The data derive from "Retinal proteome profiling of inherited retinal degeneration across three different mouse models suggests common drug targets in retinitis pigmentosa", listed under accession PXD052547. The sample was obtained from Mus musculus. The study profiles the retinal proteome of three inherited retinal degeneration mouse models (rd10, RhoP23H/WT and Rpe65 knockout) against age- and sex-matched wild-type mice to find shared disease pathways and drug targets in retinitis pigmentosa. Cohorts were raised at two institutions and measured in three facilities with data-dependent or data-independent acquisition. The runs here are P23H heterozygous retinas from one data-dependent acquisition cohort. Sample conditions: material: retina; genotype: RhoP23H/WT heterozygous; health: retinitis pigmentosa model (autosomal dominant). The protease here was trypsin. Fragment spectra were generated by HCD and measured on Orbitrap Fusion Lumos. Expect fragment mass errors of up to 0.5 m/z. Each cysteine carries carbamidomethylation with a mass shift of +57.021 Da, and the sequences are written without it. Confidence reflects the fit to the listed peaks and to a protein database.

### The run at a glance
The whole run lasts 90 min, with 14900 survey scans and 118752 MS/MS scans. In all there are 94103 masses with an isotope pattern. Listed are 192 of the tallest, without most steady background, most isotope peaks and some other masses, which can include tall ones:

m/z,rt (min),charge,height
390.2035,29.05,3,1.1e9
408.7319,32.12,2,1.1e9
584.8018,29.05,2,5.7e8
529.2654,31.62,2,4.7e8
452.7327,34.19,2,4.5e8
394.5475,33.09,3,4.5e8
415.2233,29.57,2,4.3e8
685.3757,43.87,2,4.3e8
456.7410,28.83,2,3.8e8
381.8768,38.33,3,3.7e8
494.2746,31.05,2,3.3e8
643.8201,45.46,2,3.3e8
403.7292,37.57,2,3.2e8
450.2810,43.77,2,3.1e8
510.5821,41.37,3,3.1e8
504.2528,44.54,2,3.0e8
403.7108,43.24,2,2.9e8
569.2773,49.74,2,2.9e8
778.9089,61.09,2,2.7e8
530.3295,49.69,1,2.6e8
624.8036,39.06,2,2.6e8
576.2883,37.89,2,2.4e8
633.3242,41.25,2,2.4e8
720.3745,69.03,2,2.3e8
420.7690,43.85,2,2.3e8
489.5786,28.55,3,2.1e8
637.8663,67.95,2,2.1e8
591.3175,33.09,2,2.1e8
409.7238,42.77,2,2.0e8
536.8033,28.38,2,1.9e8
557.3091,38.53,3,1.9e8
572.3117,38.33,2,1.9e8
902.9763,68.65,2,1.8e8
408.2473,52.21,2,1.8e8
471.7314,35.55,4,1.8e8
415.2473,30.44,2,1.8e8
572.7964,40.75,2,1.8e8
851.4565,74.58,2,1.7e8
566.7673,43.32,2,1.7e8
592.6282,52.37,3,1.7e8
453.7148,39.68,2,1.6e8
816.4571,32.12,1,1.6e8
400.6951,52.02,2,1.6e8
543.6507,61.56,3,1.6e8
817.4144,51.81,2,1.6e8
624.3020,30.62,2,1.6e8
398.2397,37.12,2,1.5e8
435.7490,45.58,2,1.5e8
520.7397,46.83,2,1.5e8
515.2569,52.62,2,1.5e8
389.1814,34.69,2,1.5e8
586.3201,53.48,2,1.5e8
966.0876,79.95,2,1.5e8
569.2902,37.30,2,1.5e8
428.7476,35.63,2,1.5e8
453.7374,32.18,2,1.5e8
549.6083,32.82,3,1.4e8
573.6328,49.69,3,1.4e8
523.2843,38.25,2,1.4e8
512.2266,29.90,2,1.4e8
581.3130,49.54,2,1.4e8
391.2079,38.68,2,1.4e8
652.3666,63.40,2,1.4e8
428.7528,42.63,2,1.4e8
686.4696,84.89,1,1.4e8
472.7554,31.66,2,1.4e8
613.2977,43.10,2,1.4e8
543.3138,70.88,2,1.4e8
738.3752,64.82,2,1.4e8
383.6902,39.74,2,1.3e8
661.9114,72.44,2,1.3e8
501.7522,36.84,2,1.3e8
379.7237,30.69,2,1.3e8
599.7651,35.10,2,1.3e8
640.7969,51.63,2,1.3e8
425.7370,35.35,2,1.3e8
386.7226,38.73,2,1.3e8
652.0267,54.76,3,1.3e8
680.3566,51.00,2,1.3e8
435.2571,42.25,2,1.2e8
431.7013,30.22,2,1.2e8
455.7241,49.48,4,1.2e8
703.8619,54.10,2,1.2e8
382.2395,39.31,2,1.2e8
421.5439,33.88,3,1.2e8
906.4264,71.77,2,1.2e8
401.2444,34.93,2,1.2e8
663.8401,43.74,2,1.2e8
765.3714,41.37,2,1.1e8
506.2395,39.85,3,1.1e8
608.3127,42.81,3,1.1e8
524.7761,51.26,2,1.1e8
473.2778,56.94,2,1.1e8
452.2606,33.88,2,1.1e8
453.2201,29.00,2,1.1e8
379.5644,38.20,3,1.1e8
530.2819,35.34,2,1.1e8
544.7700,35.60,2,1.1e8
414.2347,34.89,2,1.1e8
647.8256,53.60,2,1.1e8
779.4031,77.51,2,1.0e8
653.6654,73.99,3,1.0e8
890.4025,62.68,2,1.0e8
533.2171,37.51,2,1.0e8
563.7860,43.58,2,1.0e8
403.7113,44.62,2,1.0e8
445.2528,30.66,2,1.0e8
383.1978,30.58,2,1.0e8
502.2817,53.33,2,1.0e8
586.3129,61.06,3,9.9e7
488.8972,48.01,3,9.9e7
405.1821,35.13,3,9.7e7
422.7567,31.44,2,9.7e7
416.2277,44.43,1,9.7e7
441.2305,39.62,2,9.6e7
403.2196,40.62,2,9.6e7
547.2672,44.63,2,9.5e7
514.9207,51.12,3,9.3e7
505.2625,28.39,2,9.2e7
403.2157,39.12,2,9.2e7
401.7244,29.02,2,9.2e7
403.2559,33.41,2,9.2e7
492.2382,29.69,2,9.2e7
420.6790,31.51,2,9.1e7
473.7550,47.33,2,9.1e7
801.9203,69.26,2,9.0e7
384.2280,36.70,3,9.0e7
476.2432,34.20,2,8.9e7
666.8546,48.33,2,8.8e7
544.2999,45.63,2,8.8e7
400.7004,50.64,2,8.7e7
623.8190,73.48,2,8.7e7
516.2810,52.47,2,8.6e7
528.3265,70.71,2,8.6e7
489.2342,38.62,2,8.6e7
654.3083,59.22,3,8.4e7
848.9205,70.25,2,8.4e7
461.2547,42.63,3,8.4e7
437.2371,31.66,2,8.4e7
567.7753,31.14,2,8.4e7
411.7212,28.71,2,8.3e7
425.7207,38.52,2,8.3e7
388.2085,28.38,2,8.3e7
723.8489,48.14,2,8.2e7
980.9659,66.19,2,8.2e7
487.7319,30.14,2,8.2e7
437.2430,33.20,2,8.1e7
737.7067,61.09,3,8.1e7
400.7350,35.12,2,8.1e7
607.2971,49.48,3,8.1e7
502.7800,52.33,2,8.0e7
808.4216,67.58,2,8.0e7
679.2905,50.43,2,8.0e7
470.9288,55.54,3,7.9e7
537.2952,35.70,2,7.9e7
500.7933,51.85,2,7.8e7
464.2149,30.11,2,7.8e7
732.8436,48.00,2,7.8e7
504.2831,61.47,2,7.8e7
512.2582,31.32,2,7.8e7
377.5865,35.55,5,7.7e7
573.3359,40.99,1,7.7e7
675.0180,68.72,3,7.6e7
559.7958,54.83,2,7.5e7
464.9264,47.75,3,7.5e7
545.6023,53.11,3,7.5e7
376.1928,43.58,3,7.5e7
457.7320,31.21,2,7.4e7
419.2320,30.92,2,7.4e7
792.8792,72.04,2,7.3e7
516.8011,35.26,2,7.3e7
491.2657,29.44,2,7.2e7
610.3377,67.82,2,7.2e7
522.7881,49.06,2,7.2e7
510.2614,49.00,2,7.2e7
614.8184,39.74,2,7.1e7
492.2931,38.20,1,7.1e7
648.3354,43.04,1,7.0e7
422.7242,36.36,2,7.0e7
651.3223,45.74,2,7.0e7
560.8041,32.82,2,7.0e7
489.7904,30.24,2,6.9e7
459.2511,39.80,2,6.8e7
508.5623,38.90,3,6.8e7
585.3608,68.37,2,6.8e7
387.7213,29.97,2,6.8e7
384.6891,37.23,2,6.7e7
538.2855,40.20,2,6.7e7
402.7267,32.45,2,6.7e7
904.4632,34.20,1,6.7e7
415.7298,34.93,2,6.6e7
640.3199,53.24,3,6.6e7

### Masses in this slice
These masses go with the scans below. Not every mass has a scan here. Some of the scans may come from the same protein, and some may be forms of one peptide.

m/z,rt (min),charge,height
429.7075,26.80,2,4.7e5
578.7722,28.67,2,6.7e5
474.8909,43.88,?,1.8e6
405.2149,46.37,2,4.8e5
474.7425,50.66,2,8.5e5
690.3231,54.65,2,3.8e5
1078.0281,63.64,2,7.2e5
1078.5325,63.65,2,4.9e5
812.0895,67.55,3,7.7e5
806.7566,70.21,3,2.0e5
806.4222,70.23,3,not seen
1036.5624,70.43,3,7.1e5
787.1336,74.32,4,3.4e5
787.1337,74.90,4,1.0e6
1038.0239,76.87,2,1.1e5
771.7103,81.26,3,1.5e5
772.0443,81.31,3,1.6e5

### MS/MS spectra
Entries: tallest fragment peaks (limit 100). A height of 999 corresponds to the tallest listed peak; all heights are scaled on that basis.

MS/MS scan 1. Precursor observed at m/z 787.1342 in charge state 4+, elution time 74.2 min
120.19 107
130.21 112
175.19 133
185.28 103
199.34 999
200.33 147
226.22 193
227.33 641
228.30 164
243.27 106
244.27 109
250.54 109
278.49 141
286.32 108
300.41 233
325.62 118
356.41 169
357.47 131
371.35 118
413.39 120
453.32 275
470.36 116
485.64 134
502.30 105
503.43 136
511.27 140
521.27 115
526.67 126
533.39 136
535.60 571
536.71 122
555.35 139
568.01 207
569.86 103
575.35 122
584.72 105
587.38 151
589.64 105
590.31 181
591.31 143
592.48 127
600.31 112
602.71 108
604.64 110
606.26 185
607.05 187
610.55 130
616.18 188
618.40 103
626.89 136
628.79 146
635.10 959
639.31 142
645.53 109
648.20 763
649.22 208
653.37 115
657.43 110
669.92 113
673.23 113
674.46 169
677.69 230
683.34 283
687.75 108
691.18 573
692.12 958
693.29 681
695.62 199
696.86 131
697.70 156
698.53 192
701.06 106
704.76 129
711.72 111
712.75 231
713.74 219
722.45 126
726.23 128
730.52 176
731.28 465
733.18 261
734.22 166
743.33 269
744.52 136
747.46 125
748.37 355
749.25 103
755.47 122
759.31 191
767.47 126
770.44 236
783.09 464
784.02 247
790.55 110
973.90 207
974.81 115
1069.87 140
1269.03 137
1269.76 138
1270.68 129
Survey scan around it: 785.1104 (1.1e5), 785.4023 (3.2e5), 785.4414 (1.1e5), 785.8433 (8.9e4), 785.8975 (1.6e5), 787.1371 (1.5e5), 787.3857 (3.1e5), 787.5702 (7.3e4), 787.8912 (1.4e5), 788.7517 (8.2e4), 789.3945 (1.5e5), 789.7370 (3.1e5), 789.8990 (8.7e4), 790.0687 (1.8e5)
Top hit: LLEM(ox)NLMHAPQVADAILGNQ(deam)MFTHYDR
Reliability: 0.45
Close rivals: LLEMNLM(ox)HAPQVADAILGNQMFTHYDR as its M+1 isotope (0.35); LLEMNLM(ox)HAPQVADAILGNQ(deam)MFTHYDR (0.10); LLEMNLM(ox)HAPQVADAILGN(deam)QMFTHYDR (0.10)
From: Clathrin heavy chain 1 (Cltc, Q68FD5)
Fragment assignments for the leading candidate:
175.19: y1
453.32: y3
590.31: y4
691.18: y5
692.12: y11++
748.37: y12++
227.33: b2
356.41: b3
503.43: b4
730.52: b6
535.60: b9++
648.20: b11++
697.70: b12++
733.18: b13++
790.55: b14++
600.31: b5-NH3
199.34: a2
1269.76: y10 or b23-H2O++
783.09: p-H2O++++
120.19: Imm-F

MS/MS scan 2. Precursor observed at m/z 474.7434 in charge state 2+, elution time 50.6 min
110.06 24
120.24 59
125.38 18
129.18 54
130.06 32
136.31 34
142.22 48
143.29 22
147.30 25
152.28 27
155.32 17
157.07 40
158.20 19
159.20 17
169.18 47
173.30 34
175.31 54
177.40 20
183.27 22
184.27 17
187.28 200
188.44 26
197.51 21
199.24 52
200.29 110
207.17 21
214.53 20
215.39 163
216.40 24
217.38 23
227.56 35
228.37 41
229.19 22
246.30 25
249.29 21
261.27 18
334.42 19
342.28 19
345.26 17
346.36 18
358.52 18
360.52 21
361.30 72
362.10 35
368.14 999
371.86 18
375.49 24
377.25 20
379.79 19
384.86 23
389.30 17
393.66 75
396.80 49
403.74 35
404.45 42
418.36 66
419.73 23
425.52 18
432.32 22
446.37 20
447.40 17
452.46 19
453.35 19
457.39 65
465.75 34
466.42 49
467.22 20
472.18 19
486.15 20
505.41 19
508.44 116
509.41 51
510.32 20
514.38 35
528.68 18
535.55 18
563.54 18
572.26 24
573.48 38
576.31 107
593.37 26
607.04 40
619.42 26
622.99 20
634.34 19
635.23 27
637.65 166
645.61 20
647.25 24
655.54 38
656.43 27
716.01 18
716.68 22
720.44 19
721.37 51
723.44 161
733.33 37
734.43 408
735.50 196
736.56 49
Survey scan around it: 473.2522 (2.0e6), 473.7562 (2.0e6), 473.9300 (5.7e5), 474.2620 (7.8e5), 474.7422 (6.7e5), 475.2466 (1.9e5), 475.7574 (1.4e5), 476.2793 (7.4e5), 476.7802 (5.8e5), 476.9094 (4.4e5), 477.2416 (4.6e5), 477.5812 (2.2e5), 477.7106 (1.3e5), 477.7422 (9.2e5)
Top hit: LTPEDFAR
Reliability: 0.98
From: Vacuolar protein sorting-associated protein VTA1 homolog (Vta1, Q9CR26)
Fragment assignments:
175.31: y1
246.30: y2
508.44: y4
637.65: y5
734.43: y6
368.14: y6++
215.39: b2
187.28: a2
120.24: Imm-F
509.41: y4 iso1
735.50: y6 iso1

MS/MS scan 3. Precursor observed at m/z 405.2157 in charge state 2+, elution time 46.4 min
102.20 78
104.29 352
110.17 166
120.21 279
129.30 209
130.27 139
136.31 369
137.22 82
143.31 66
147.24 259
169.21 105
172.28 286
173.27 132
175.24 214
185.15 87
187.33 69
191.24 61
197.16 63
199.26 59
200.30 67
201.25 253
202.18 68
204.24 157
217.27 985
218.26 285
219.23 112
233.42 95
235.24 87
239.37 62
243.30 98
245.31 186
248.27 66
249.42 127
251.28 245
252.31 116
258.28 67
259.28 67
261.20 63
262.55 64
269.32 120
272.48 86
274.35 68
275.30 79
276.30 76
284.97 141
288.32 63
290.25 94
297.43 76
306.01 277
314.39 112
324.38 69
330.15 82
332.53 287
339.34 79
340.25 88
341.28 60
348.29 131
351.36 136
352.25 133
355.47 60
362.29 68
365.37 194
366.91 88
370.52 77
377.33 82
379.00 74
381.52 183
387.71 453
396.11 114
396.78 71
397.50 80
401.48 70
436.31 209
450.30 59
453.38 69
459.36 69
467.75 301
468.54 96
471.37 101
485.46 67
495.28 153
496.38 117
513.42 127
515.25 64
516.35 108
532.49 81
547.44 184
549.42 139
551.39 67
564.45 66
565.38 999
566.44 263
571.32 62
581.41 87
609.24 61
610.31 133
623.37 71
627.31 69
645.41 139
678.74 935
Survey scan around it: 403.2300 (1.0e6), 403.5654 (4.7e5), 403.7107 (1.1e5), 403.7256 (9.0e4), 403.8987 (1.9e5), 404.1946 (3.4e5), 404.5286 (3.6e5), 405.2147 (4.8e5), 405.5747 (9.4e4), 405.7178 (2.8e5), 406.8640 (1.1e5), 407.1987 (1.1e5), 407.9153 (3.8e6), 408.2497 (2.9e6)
Top hit: MLEAFAK
Reliability: 0.90
From: Peroxisomal carnitine O-octanoyltransferase (Crot, Q9DC50)
Fragment assignments:
147.24: y1
218.26: y2
365.37: y3
436.31: y4
565.38: y5
678.74: y6
245.31: b2
200.30: y2-H2O
201.25: y2-NH3
348.29: y3-NH3
547.44: y5-H2O
645.41: b6-H2O
217.27: a2
120.21: Imm-F
566.44: y5 iso1

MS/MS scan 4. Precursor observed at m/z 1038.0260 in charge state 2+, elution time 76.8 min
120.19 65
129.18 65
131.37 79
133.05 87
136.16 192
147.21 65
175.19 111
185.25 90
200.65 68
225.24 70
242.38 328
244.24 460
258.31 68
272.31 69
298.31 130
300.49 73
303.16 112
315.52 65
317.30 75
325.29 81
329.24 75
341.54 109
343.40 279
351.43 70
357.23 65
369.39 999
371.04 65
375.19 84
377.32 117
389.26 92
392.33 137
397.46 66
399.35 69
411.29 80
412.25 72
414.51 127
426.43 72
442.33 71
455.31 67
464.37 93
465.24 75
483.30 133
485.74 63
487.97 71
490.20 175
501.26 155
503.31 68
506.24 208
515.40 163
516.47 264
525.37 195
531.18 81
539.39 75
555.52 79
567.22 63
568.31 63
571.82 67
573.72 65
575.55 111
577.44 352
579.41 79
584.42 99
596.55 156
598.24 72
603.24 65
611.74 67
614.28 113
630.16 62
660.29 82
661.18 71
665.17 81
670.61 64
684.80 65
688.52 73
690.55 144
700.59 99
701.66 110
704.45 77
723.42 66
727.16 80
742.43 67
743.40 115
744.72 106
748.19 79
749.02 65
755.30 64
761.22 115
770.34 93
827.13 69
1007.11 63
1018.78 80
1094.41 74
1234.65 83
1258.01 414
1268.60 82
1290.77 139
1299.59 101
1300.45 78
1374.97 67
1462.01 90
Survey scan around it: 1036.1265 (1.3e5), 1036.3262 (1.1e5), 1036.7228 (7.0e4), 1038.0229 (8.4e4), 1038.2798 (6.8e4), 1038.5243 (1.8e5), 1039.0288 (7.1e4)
Top hit: DQVASLSSGVIQEALANNMK
Reliability: 0.99
From: Microtubule-actin cross-linking factor 1, isoforms 1/2/3/4 (Macf1, Q9QXZ0)
Fragment assignments:
147.21: y1
392.33: y3
506.24: y4
577.44: y5
690.55: y6
1018.78: y9
1374.97: y13
1462.01: y14
244.24: b2
343.40: b3
414.51: b4
501.26: b5
614.28: b6
701.66: b7
129.18: y1-H2O
743.40: y7-H2O
325.29: b3-H2O
397.46: b4-NH3
483.30: b5-H2O
596.55: b6-H2O
770.34: b8-H2O

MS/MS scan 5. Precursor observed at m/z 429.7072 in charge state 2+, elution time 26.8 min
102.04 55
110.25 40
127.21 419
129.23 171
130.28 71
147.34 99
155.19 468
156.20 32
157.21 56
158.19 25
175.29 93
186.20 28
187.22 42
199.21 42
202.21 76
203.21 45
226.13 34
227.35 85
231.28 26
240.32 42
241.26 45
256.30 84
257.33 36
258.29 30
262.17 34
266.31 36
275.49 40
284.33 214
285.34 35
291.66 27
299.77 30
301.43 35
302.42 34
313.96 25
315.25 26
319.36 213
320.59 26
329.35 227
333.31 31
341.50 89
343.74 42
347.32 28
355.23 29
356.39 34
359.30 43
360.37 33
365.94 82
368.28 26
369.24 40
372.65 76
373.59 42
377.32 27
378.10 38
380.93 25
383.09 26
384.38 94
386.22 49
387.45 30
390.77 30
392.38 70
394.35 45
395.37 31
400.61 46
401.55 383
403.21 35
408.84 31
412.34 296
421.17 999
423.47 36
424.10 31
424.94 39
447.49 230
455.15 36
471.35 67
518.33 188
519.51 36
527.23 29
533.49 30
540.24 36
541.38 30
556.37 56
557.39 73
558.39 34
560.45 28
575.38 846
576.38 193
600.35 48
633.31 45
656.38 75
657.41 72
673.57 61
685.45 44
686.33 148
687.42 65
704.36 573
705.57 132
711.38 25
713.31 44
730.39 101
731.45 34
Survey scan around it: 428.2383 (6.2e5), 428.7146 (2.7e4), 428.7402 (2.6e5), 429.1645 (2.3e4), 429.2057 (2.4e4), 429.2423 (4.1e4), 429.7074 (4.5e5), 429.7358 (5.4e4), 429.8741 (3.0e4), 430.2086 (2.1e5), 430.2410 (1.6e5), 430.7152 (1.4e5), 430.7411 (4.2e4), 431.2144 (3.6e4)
Top hit: GPEGAQGSR
Reliability: 0.99
From: Collagen alpha-1(II) chain (Col2a1, P28481)
Fragment assignments:
175.29: y1
319.36: y3
447.49: y4
518.33: y5
575.38: y6
704.36: y7
401.55: y8++
155.19: b2
284.33: b3
341.50: b4
412.34: b5
266.31: b3-H2O
394.35: b5-H2O
127.21: a2
256.30: a3
384.38: a5
421.17: p-H2O++
519.51: y5 iso1
576.38: y6 iso1

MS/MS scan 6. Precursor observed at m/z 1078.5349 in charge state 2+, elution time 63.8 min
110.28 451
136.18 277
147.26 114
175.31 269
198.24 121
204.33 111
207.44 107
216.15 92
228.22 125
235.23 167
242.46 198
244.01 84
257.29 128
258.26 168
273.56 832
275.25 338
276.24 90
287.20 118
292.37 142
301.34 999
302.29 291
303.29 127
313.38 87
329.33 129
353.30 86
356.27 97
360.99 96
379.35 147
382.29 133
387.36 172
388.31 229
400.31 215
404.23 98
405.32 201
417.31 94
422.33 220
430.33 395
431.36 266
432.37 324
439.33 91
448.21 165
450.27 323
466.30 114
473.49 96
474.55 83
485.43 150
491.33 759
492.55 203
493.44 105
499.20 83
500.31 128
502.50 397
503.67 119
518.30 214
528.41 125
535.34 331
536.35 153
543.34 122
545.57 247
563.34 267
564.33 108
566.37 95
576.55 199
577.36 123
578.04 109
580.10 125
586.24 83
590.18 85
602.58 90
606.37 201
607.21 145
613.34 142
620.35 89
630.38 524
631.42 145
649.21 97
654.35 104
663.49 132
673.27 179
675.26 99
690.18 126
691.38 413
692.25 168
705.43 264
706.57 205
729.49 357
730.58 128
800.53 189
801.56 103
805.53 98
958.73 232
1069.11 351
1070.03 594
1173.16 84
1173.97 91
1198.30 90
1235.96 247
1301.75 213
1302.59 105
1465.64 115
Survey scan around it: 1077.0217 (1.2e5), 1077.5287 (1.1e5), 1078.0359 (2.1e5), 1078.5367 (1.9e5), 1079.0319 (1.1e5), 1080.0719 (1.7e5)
Top hit: YAGSALQYEDVGTAVQNLQK as its M+1 isotope
Reliability: 0.50
Close rivals: YAGSALQ(deam)YEDVGTAVQNLQK (0.30)
From: Vacuolar protein sorting-associated protein VTA1 homolog (Vta1, Q9CR26), if the peptide is right
Fragment assignments for the leading candidate:
147.26: y1
275.25: y2
388.31: y3
502.50: y4
630.38: y5
729.49: y6
800.53: y7
958.73: y9
1301.75: y12
235.23: b2
379.35: b4
450.27: b5
563.34: b6
691.38: b7
613.34: y5-NH3
432.37: b5-H2O
422.33: a5
535.34: a6
663.49: a7
1069.11: p-H2O++
503.67: y4 iso1
564.33: b6 iso1
631.42: y5 iso1
692.25: b7 iso1
730.58: y6 iso1
801.56: y7 iso1
1302.59: y12 iso1

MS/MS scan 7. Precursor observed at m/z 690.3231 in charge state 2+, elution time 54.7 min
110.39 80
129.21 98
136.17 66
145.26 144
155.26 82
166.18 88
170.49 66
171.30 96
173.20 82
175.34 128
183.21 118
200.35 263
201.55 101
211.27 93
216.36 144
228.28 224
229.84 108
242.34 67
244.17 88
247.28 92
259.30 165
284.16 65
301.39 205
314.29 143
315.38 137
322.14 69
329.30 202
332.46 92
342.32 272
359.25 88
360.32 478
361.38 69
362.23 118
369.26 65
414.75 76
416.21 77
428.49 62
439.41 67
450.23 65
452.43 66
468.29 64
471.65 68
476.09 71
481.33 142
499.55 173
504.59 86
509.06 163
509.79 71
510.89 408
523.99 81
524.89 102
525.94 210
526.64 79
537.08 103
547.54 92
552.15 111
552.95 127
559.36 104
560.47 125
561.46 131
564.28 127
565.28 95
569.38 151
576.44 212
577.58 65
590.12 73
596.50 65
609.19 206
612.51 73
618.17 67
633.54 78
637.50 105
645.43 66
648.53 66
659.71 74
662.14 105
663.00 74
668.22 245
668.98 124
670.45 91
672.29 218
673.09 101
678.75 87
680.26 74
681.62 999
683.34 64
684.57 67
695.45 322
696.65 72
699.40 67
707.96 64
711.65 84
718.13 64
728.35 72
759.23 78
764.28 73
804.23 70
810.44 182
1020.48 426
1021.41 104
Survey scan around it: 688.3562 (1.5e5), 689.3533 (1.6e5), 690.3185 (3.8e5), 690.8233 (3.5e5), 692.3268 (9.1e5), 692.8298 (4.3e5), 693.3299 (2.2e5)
Top hit: SGNTPLDMNQFR
Reliability: 0.99
From: Peroxisomal carnitine O-octanoyltransferase (Crot, Q9DC50)
Fragment assignments:
175.34: y1
322.14: y2
450.23: y3
564.28: y4
695.45: y5
810.44: y6
1020.48: y8
510.89: y8++
561.46: y9++
145.26: b2
259.30: b3
360.32: b4
242.34: b3-NH3
342.32: b4-H2O
439.41: b5-H2O
681.62: p-H2O++
361.38: b4 iso1
1021.41: y8 iso1

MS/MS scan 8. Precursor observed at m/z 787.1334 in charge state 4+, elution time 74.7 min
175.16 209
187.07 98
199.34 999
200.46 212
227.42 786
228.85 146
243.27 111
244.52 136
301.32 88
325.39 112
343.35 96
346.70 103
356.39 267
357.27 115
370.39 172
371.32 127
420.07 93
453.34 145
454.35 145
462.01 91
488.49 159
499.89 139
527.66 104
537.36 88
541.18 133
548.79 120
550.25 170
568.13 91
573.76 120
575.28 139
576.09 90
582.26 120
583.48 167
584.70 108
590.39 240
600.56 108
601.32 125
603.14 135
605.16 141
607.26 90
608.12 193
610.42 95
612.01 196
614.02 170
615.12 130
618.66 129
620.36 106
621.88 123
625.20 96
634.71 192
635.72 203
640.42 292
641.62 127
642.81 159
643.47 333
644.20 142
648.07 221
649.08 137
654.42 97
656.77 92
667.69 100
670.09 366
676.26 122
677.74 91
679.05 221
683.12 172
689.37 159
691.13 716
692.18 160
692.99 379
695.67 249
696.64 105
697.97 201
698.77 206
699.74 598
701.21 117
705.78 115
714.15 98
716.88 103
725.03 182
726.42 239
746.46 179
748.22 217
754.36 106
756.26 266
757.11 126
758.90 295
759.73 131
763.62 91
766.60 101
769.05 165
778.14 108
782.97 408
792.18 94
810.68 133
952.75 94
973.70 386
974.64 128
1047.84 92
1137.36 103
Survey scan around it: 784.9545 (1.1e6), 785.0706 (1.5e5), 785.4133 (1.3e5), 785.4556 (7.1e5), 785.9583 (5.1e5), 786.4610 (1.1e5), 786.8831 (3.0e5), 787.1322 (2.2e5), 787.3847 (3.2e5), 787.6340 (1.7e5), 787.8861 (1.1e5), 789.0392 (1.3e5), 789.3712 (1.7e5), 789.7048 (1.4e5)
Top hit: LLEMNLMHAPQVADAILGNQM(ox)FTHYDR as its M+1 isotope
Reliability: 0.70
Close rivals: LLEMNLMHAPQVADAILGN(deam)QM(ox)FTHYDR (0.10); LLEMNLMHAPQVADAILGNQ(deam)M(ox)FTHYDR (0.05)
From: Clathrin heavy chain 1 (Cltc, Q68FD5)
Fragment assignments for the leading candidate:
175.16: y1
453.34: y3
590.39: y4
691.13: y5
699.74: y11++
973.70: y25+++
356.39: b3
601.32: b5
725.03: b13++
199.34: a2
227.42: b2 or y3++
692.18: y5 iso1

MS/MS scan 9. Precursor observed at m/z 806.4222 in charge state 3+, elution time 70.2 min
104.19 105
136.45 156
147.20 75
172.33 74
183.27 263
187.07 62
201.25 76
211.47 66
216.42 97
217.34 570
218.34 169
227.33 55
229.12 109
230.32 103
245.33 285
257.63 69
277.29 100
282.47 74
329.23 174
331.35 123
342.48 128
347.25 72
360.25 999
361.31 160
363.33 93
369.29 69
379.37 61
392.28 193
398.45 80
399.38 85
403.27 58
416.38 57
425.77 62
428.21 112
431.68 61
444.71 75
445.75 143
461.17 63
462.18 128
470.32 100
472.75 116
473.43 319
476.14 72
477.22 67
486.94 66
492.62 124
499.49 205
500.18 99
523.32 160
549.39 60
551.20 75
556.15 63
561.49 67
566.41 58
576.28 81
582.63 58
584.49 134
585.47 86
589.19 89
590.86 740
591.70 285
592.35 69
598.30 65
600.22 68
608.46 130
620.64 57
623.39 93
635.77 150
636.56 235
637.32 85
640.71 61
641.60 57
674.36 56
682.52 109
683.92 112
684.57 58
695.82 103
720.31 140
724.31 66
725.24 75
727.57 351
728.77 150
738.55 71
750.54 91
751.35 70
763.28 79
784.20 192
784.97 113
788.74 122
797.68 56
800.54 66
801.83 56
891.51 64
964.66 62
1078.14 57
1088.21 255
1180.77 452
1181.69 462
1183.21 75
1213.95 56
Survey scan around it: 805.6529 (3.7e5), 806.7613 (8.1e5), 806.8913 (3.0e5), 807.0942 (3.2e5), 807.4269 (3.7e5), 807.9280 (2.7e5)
Top hit: MLDLYSQISSVPIGYNHPALAK
Reliability: 0.99
From: 4-aminobutyrate aminotransferase, mitochondrial (Abat, P61922)
Fragment assignments:
147.20: y1
218.34: y2
331.35: y3
499.49: y5
636.56: y6
750.54: y7
1180.77: y11
590.86: y11++
640.71: y12++
683.92: y13++
727.57: y14++
784.20: y15++
523.32: y15+++
245.33: b2
360.25: b3
473.43: b4
964.66: b8
201.25: y2-NH3
227.33: b2-H2O
217.34: a2
608.46: a5
104.19: Imm-M
361.31: b3 iso1

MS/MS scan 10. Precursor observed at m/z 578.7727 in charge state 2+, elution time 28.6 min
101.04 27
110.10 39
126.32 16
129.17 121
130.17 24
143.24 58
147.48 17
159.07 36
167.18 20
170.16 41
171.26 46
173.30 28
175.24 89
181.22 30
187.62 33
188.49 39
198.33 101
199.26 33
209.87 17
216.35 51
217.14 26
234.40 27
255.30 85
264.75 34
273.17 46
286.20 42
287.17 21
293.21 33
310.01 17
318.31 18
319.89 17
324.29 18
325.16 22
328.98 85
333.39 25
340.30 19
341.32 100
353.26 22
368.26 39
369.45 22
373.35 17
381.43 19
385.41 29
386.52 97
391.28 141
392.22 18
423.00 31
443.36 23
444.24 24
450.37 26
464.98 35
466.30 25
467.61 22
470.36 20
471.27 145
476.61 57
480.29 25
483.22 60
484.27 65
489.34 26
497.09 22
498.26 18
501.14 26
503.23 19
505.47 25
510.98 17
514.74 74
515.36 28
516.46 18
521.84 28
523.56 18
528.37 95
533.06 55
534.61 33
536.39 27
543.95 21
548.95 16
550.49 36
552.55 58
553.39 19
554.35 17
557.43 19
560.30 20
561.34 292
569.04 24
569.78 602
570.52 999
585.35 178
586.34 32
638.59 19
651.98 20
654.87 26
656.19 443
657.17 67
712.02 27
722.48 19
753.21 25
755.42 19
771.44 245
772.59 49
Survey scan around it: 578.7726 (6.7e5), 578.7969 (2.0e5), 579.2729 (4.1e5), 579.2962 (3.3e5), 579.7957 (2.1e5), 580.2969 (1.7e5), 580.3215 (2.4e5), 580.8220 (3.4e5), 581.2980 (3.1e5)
Top hit: QSGLDAGHSER
Reliability: 0.99
From: Alpha-crystallin A chain (Cryaa, P24622)
Fragment assignments:
175.24: y1
391.28: y3
528.37: y4
585.35: y5
656.19: y6
328.98: y6++
771.44: y7
386.52: y7++
471.27: y9++
273.17: b3
286.20: y2-H2O
255.30: b3-H2O
368.26: b4-H2O
484.27: b5-NH3
569.78: p-H2O++
110.10: Imm-H
392.22: y3 iso1
586.34: y5 iso1
657.17: y6 iso1
772.59: y7 iso1

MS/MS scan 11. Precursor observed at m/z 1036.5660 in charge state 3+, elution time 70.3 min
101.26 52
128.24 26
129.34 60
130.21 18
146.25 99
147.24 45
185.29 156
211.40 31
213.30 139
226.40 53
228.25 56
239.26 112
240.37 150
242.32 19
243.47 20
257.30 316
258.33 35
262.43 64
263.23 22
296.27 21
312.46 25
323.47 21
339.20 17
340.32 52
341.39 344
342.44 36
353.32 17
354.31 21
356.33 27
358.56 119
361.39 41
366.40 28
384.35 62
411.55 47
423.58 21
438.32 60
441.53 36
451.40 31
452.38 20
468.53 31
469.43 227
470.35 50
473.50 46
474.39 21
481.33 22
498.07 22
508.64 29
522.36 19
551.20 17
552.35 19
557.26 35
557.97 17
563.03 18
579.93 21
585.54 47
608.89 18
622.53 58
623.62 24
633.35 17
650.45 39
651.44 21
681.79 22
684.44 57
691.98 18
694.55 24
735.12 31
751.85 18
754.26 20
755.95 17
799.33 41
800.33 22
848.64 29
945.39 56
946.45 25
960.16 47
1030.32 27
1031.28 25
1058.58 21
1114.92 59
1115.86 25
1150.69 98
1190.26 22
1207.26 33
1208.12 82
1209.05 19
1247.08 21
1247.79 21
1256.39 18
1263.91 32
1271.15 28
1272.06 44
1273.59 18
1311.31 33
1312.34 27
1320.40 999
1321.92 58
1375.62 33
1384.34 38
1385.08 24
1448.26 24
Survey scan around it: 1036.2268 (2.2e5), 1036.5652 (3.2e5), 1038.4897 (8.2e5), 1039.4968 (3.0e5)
Top hit: LVQQPQNASTFIN(deam)RPALGILPPENFVDK
Reliability: 0.35
Close rivals: LVQQPQNASTFINRPALGILPPENFVDK as its M+1 isotope (0.15)
From: 4-aminobutyrate aminotransferase, mitochondrial (Abat, P61922), if the peptide is right
Fragment assignments for the leading candidate:
262.43: y2
361.39: y3
622.53: y5
1058.58: y9
1150.69: y21++
1208.12: y22++
1320.40: y24++
1384.34: y25++
213.30: b2
341.39: b3
469.43: b4
694.55: b6
451.40: b4-H2O
185.29: a2
470.35: b4 iso1
623.62: y5 iso1

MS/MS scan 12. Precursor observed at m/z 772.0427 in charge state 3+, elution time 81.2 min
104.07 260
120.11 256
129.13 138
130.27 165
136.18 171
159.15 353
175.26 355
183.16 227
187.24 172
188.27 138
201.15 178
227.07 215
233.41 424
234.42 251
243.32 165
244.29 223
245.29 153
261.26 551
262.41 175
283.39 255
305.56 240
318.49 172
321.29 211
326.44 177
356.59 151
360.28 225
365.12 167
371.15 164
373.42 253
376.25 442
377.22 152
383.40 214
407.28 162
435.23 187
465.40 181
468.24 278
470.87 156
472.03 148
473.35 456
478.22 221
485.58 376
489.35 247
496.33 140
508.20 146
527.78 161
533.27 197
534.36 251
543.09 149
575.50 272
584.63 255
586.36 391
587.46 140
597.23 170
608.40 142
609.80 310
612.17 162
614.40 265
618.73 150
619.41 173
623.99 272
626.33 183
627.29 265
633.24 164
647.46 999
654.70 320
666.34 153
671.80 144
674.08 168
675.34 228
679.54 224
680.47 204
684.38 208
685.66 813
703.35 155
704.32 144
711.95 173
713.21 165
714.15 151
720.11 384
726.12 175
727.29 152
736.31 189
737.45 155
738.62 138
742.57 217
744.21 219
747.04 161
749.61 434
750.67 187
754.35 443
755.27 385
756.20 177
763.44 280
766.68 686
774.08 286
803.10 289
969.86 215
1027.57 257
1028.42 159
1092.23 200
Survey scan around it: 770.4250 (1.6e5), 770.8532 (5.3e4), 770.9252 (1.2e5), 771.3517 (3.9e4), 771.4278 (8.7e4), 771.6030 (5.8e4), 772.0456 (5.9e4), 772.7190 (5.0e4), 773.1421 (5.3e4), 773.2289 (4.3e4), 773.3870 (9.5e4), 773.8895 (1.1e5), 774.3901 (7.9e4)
Top hit: MEDPICENEILETLHAIASK as its M+1 isotope
Reliability: 0.85
From: Glycine dehydrogenase (decarboxylating), mitochondrial (Gldc, Q91W43)
Fragment assignments:
489.35: y5
626.33: y6
485.58: y9++
720.11: y13++
261.26: b2
376.25: b3
473.35: b4
586.36: b5
233.41: a2
969.86: y17++ or y9
377.22: b3 iso1
587.46: b5 iso1

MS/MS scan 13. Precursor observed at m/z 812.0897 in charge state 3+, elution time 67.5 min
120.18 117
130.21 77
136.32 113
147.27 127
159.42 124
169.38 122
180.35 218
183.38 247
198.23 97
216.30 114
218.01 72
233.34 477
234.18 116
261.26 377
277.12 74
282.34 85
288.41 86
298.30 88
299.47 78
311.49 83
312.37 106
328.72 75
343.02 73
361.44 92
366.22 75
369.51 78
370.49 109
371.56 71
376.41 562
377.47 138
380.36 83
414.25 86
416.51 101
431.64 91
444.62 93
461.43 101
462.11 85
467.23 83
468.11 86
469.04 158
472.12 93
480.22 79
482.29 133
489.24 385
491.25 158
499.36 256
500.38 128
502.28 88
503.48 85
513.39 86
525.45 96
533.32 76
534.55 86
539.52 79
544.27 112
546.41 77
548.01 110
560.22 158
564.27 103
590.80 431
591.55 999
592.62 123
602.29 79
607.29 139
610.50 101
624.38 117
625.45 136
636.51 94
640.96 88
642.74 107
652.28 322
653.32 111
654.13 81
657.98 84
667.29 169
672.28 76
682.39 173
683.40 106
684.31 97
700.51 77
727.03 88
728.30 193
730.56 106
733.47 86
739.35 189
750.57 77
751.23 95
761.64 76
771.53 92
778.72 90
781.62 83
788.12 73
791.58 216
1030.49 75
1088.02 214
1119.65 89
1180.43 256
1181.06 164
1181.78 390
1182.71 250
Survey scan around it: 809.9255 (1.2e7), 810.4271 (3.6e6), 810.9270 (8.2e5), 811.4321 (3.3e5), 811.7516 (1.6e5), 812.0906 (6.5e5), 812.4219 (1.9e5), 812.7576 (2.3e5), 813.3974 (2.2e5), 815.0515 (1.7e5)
Top hit: M(ox)LDLYSQISSVPIGYNHPALAK as its M+1 isotope
Reliability: 0.55
Close rivals: M(ox)LDLYSQISSVPIGYN(deam)HPALAK (0.25)
Deamidation and a 13C precursor both add about 1 Da.
From: 4-aminobutyrate aminotransferase, mitochondrial (Abat, P61922), if the peptide is right
Fragment assignments for the leading candidate:
147.27: y1
218.01: y2
499.36: y5
636.51: y6
750.57: y7
590.80: y11++
261.26: b2
489.24: b4
652.28: b5
739.35: b6
130.21: y1-NH3
733.47: y7-NH3
233.34: a2
653.32: b5 iso1

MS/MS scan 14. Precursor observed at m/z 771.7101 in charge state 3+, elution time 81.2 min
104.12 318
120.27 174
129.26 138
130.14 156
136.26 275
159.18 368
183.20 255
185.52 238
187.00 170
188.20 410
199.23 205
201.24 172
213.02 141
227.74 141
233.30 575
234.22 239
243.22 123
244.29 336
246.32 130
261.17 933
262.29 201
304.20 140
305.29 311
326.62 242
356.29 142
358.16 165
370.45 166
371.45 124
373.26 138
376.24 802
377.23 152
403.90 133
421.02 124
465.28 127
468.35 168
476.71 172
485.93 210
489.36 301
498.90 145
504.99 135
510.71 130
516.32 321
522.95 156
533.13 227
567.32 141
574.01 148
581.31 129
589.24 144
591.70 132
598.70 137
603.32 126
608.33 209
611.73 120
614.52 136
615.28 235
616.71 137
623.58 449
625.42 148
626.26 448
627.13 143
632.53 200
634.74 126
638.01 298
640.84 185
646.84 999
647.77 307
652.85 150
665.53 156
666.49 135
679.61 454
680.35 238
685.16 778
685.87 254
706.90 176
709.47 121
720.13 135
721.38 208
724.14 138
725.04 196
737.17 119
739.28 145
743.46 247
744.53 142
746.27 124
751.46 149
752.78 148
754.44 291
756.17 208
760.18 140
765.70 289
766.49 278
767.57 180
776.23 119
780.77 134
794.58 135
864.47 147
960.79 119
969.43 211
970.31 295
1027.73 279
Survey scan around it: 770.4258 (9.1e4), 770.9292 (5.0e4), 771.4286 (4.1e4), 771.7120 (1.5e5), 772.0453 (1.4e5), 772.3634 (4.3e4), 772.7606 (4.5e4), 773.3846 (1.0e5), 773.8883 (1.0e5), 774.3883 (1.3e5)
Top hit: MEDPICENEILETLHAIASK
Reliability: 0.99
From: Glycine dehydrogenase (decarboxylating), mitochondrial (Gldc, Q91W43)
Fragment assignments:
234.22: y2
305.29: y3
489.36: y5
626.26: y6
598.70: y11++
720.13: y13++
864.47: y15++
646.84: y17+++
685.16: y18+++
261.17: b2
376.24: b3
746.27: b6
130.14: y1-NH3
358.16: b3-H2O
233.30: a2
104.12: Imm-M
377.23: b3 iso1
627.13: y6 iso1

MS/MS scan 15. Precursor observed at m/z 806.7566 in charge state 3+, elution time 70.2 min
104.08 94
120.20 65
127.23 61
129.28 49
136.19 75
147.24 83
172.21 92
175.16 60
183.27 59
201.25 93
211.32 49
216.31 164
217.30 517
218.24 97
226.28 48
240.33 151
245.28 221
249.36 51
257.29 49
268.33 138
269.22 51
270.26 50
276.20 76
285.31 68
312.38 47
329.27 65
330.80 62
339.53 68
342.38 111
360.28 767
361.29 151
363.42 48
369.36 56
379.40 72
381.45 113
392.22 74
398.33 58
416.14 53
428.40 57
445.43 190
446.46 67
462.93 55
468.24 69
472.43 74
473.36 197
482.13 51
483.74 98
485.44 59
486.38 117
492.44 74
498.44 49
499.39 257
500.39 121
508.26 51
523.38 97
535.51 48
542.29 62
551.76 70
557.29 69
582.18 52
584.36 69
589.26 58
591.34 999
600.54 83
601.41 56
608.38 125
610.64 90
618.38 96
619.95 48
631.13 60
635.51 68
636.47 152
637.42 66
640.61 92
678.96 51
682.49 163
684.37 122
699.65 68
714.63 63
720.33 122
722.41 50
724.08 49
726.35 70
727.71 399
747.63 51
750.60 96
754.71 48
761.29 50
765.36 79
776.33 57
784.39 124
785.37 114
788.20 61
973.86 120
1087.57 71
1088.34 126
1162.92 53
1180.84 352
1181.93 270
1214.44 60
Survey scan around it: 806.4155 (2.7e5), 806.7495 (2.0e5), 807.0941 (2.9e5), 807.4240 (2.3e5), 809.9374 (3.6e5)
Top hit: MLDLYSQISSVPIGYN(deam)HPALAK
Reliability: 0.45
Close rivals: MLDLYSQISSVPIGYNHPALAK as its M+1 isotope (0.25)
From: 4-aminobutyrate aminotransferase, mitochondrial (Abat, P61922), if the peptide is right
Fragment assignments for the leading candidate:
147.24: y1
218.24: y2
499.39: y5
636.47: y6
591.34: y11++
684.37: y13++
727.71: y14++
784.39: y15++
523.38: y15+++
973.86: y18++
245.28: b2
360.28: b3
473.36: b4
201.25: y2-NH3
618.38: b5-H2O
610.64: b11-H2O++
217.30: a2
608.38: a5
104.08: Imm-M
136.19: Imm-Y
361.29: b3 iso1
637.42: y6 iso1

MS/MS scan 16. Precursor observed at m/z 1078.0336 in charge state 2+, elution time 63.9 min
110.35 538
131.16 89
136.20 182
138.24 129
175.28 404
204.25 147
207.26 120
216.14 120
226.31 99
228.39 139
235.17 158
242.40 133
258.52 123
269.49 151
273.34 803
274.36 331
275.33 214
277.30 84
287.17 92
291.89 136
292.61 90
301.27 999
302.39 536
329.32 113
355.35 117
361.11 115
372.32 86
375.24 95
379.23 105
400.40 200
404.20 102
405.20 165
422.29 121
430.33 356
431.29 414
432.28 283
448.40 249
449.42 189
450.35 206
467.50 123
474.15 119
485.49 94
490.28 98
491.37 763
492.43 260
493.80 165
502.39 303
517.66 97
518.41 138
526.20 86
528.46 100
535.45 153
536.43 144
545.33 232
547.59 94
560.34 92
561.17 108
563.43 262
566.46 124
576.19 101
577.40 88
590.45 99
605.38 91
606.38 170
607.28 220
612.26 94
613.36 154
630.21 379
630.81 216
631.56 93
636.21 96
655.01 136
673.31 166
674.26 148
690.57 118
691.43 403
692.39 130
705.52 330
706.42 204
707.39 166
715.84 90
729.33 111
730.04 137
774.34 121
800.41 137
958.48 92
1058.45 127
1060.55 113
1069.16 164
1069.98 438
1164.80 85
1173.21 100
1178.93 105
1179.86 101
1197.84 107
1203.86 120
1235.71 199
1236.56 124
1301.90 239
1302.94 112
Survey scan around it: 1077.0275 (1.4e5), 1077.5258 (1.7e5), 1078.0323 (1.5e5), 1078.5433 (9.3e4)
Top hit: YAGSALQYEDVGTAVQNLQK
Reliability: 0.99
From: Vacuolar protein sorting-associated protein VTA1 homolog (Vta1, Q9CR26)
Fragment assignments:
275.33: y2
502.39: y4
1301.90: y12
235.17: b2
379.23: b4
450.35: b5
563.43: b6
691.43: b7
545.33: b6-H2O
207.26: a2
422.29: a5
535.45: a6
1069.16: p-H2O++
1069.98: p-NH3++
692.39: b7 iso1
1302.94: y12 iso1

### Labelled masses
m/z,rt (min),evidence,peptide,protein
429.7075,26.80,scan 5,GPEGAQGSR,Col2a1
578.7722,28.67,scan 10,QSGLDAGHSER,Cryaa
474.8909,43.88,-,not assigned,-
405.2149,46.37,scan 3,MLEAFAK,Crot
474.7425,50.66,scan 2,LTPEDFAR,Vta1
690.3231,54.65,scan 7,SGNTPLDMNQFR,Crot
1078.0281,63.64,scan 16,YAGSALQYEDVGTAVQNLQK,Vta1
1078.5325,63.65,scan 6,YAGSALQYEDVGTAVQNLQK as its M+1 isotope (uncertain),"Vta1, if the peptide is right"
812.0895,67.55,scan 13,M(ox)LDLYSQISSVPIGYNHPALAK as its M+1 isotope (uncertain),"Abat, if the peptide is right"
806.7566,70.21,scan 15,MLDLYSQISSVPIGYN(deam)HPALAK (only a guess),"Abat, if the peptide is right"
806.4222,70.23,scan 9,MLDLYSQISSVPIGYNHPALAK,Abat
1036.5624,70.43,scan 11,LVQQPQNASTFIN(deam)RPALGILPPENFVDK (only a guess),"Abat, if the peptide is right"
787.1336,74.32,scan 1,LLEM(ox)NLMHAPQVADAILGNQ(deam)MFTHYDR (modification uncertain),Cltc
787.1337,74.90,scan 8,LLEMNLMHAPQVADAILGNQM(ox)FTHYDR as its M+1 isotope (modification uncertain),Cltc
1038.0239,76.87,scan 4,DQVASLSSGVIQEALANNMK,Macf1
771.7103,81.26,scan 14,MEDPICENEILETLHAIASK,Gldc
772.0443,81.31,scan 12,MEDPICENEILETLHAIASK as its M+1 isotope,Gldc

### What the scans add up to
- Scans 2 and 16: 2 peptides of Vacuolar protein sorting-associated protein VTA1 homolog (Vta1, Q9CR26). These scans cover residues 266-273 and 280-299 of its 309 residues. Scan 6 may belong here too.
- Scans 3 and 7: 2 peptides of Peroxisomal carnitine O-octanoyltransferase (Crot, Q9DC50). These scans cover residues 149-160 and 483-489 of its 612 residues.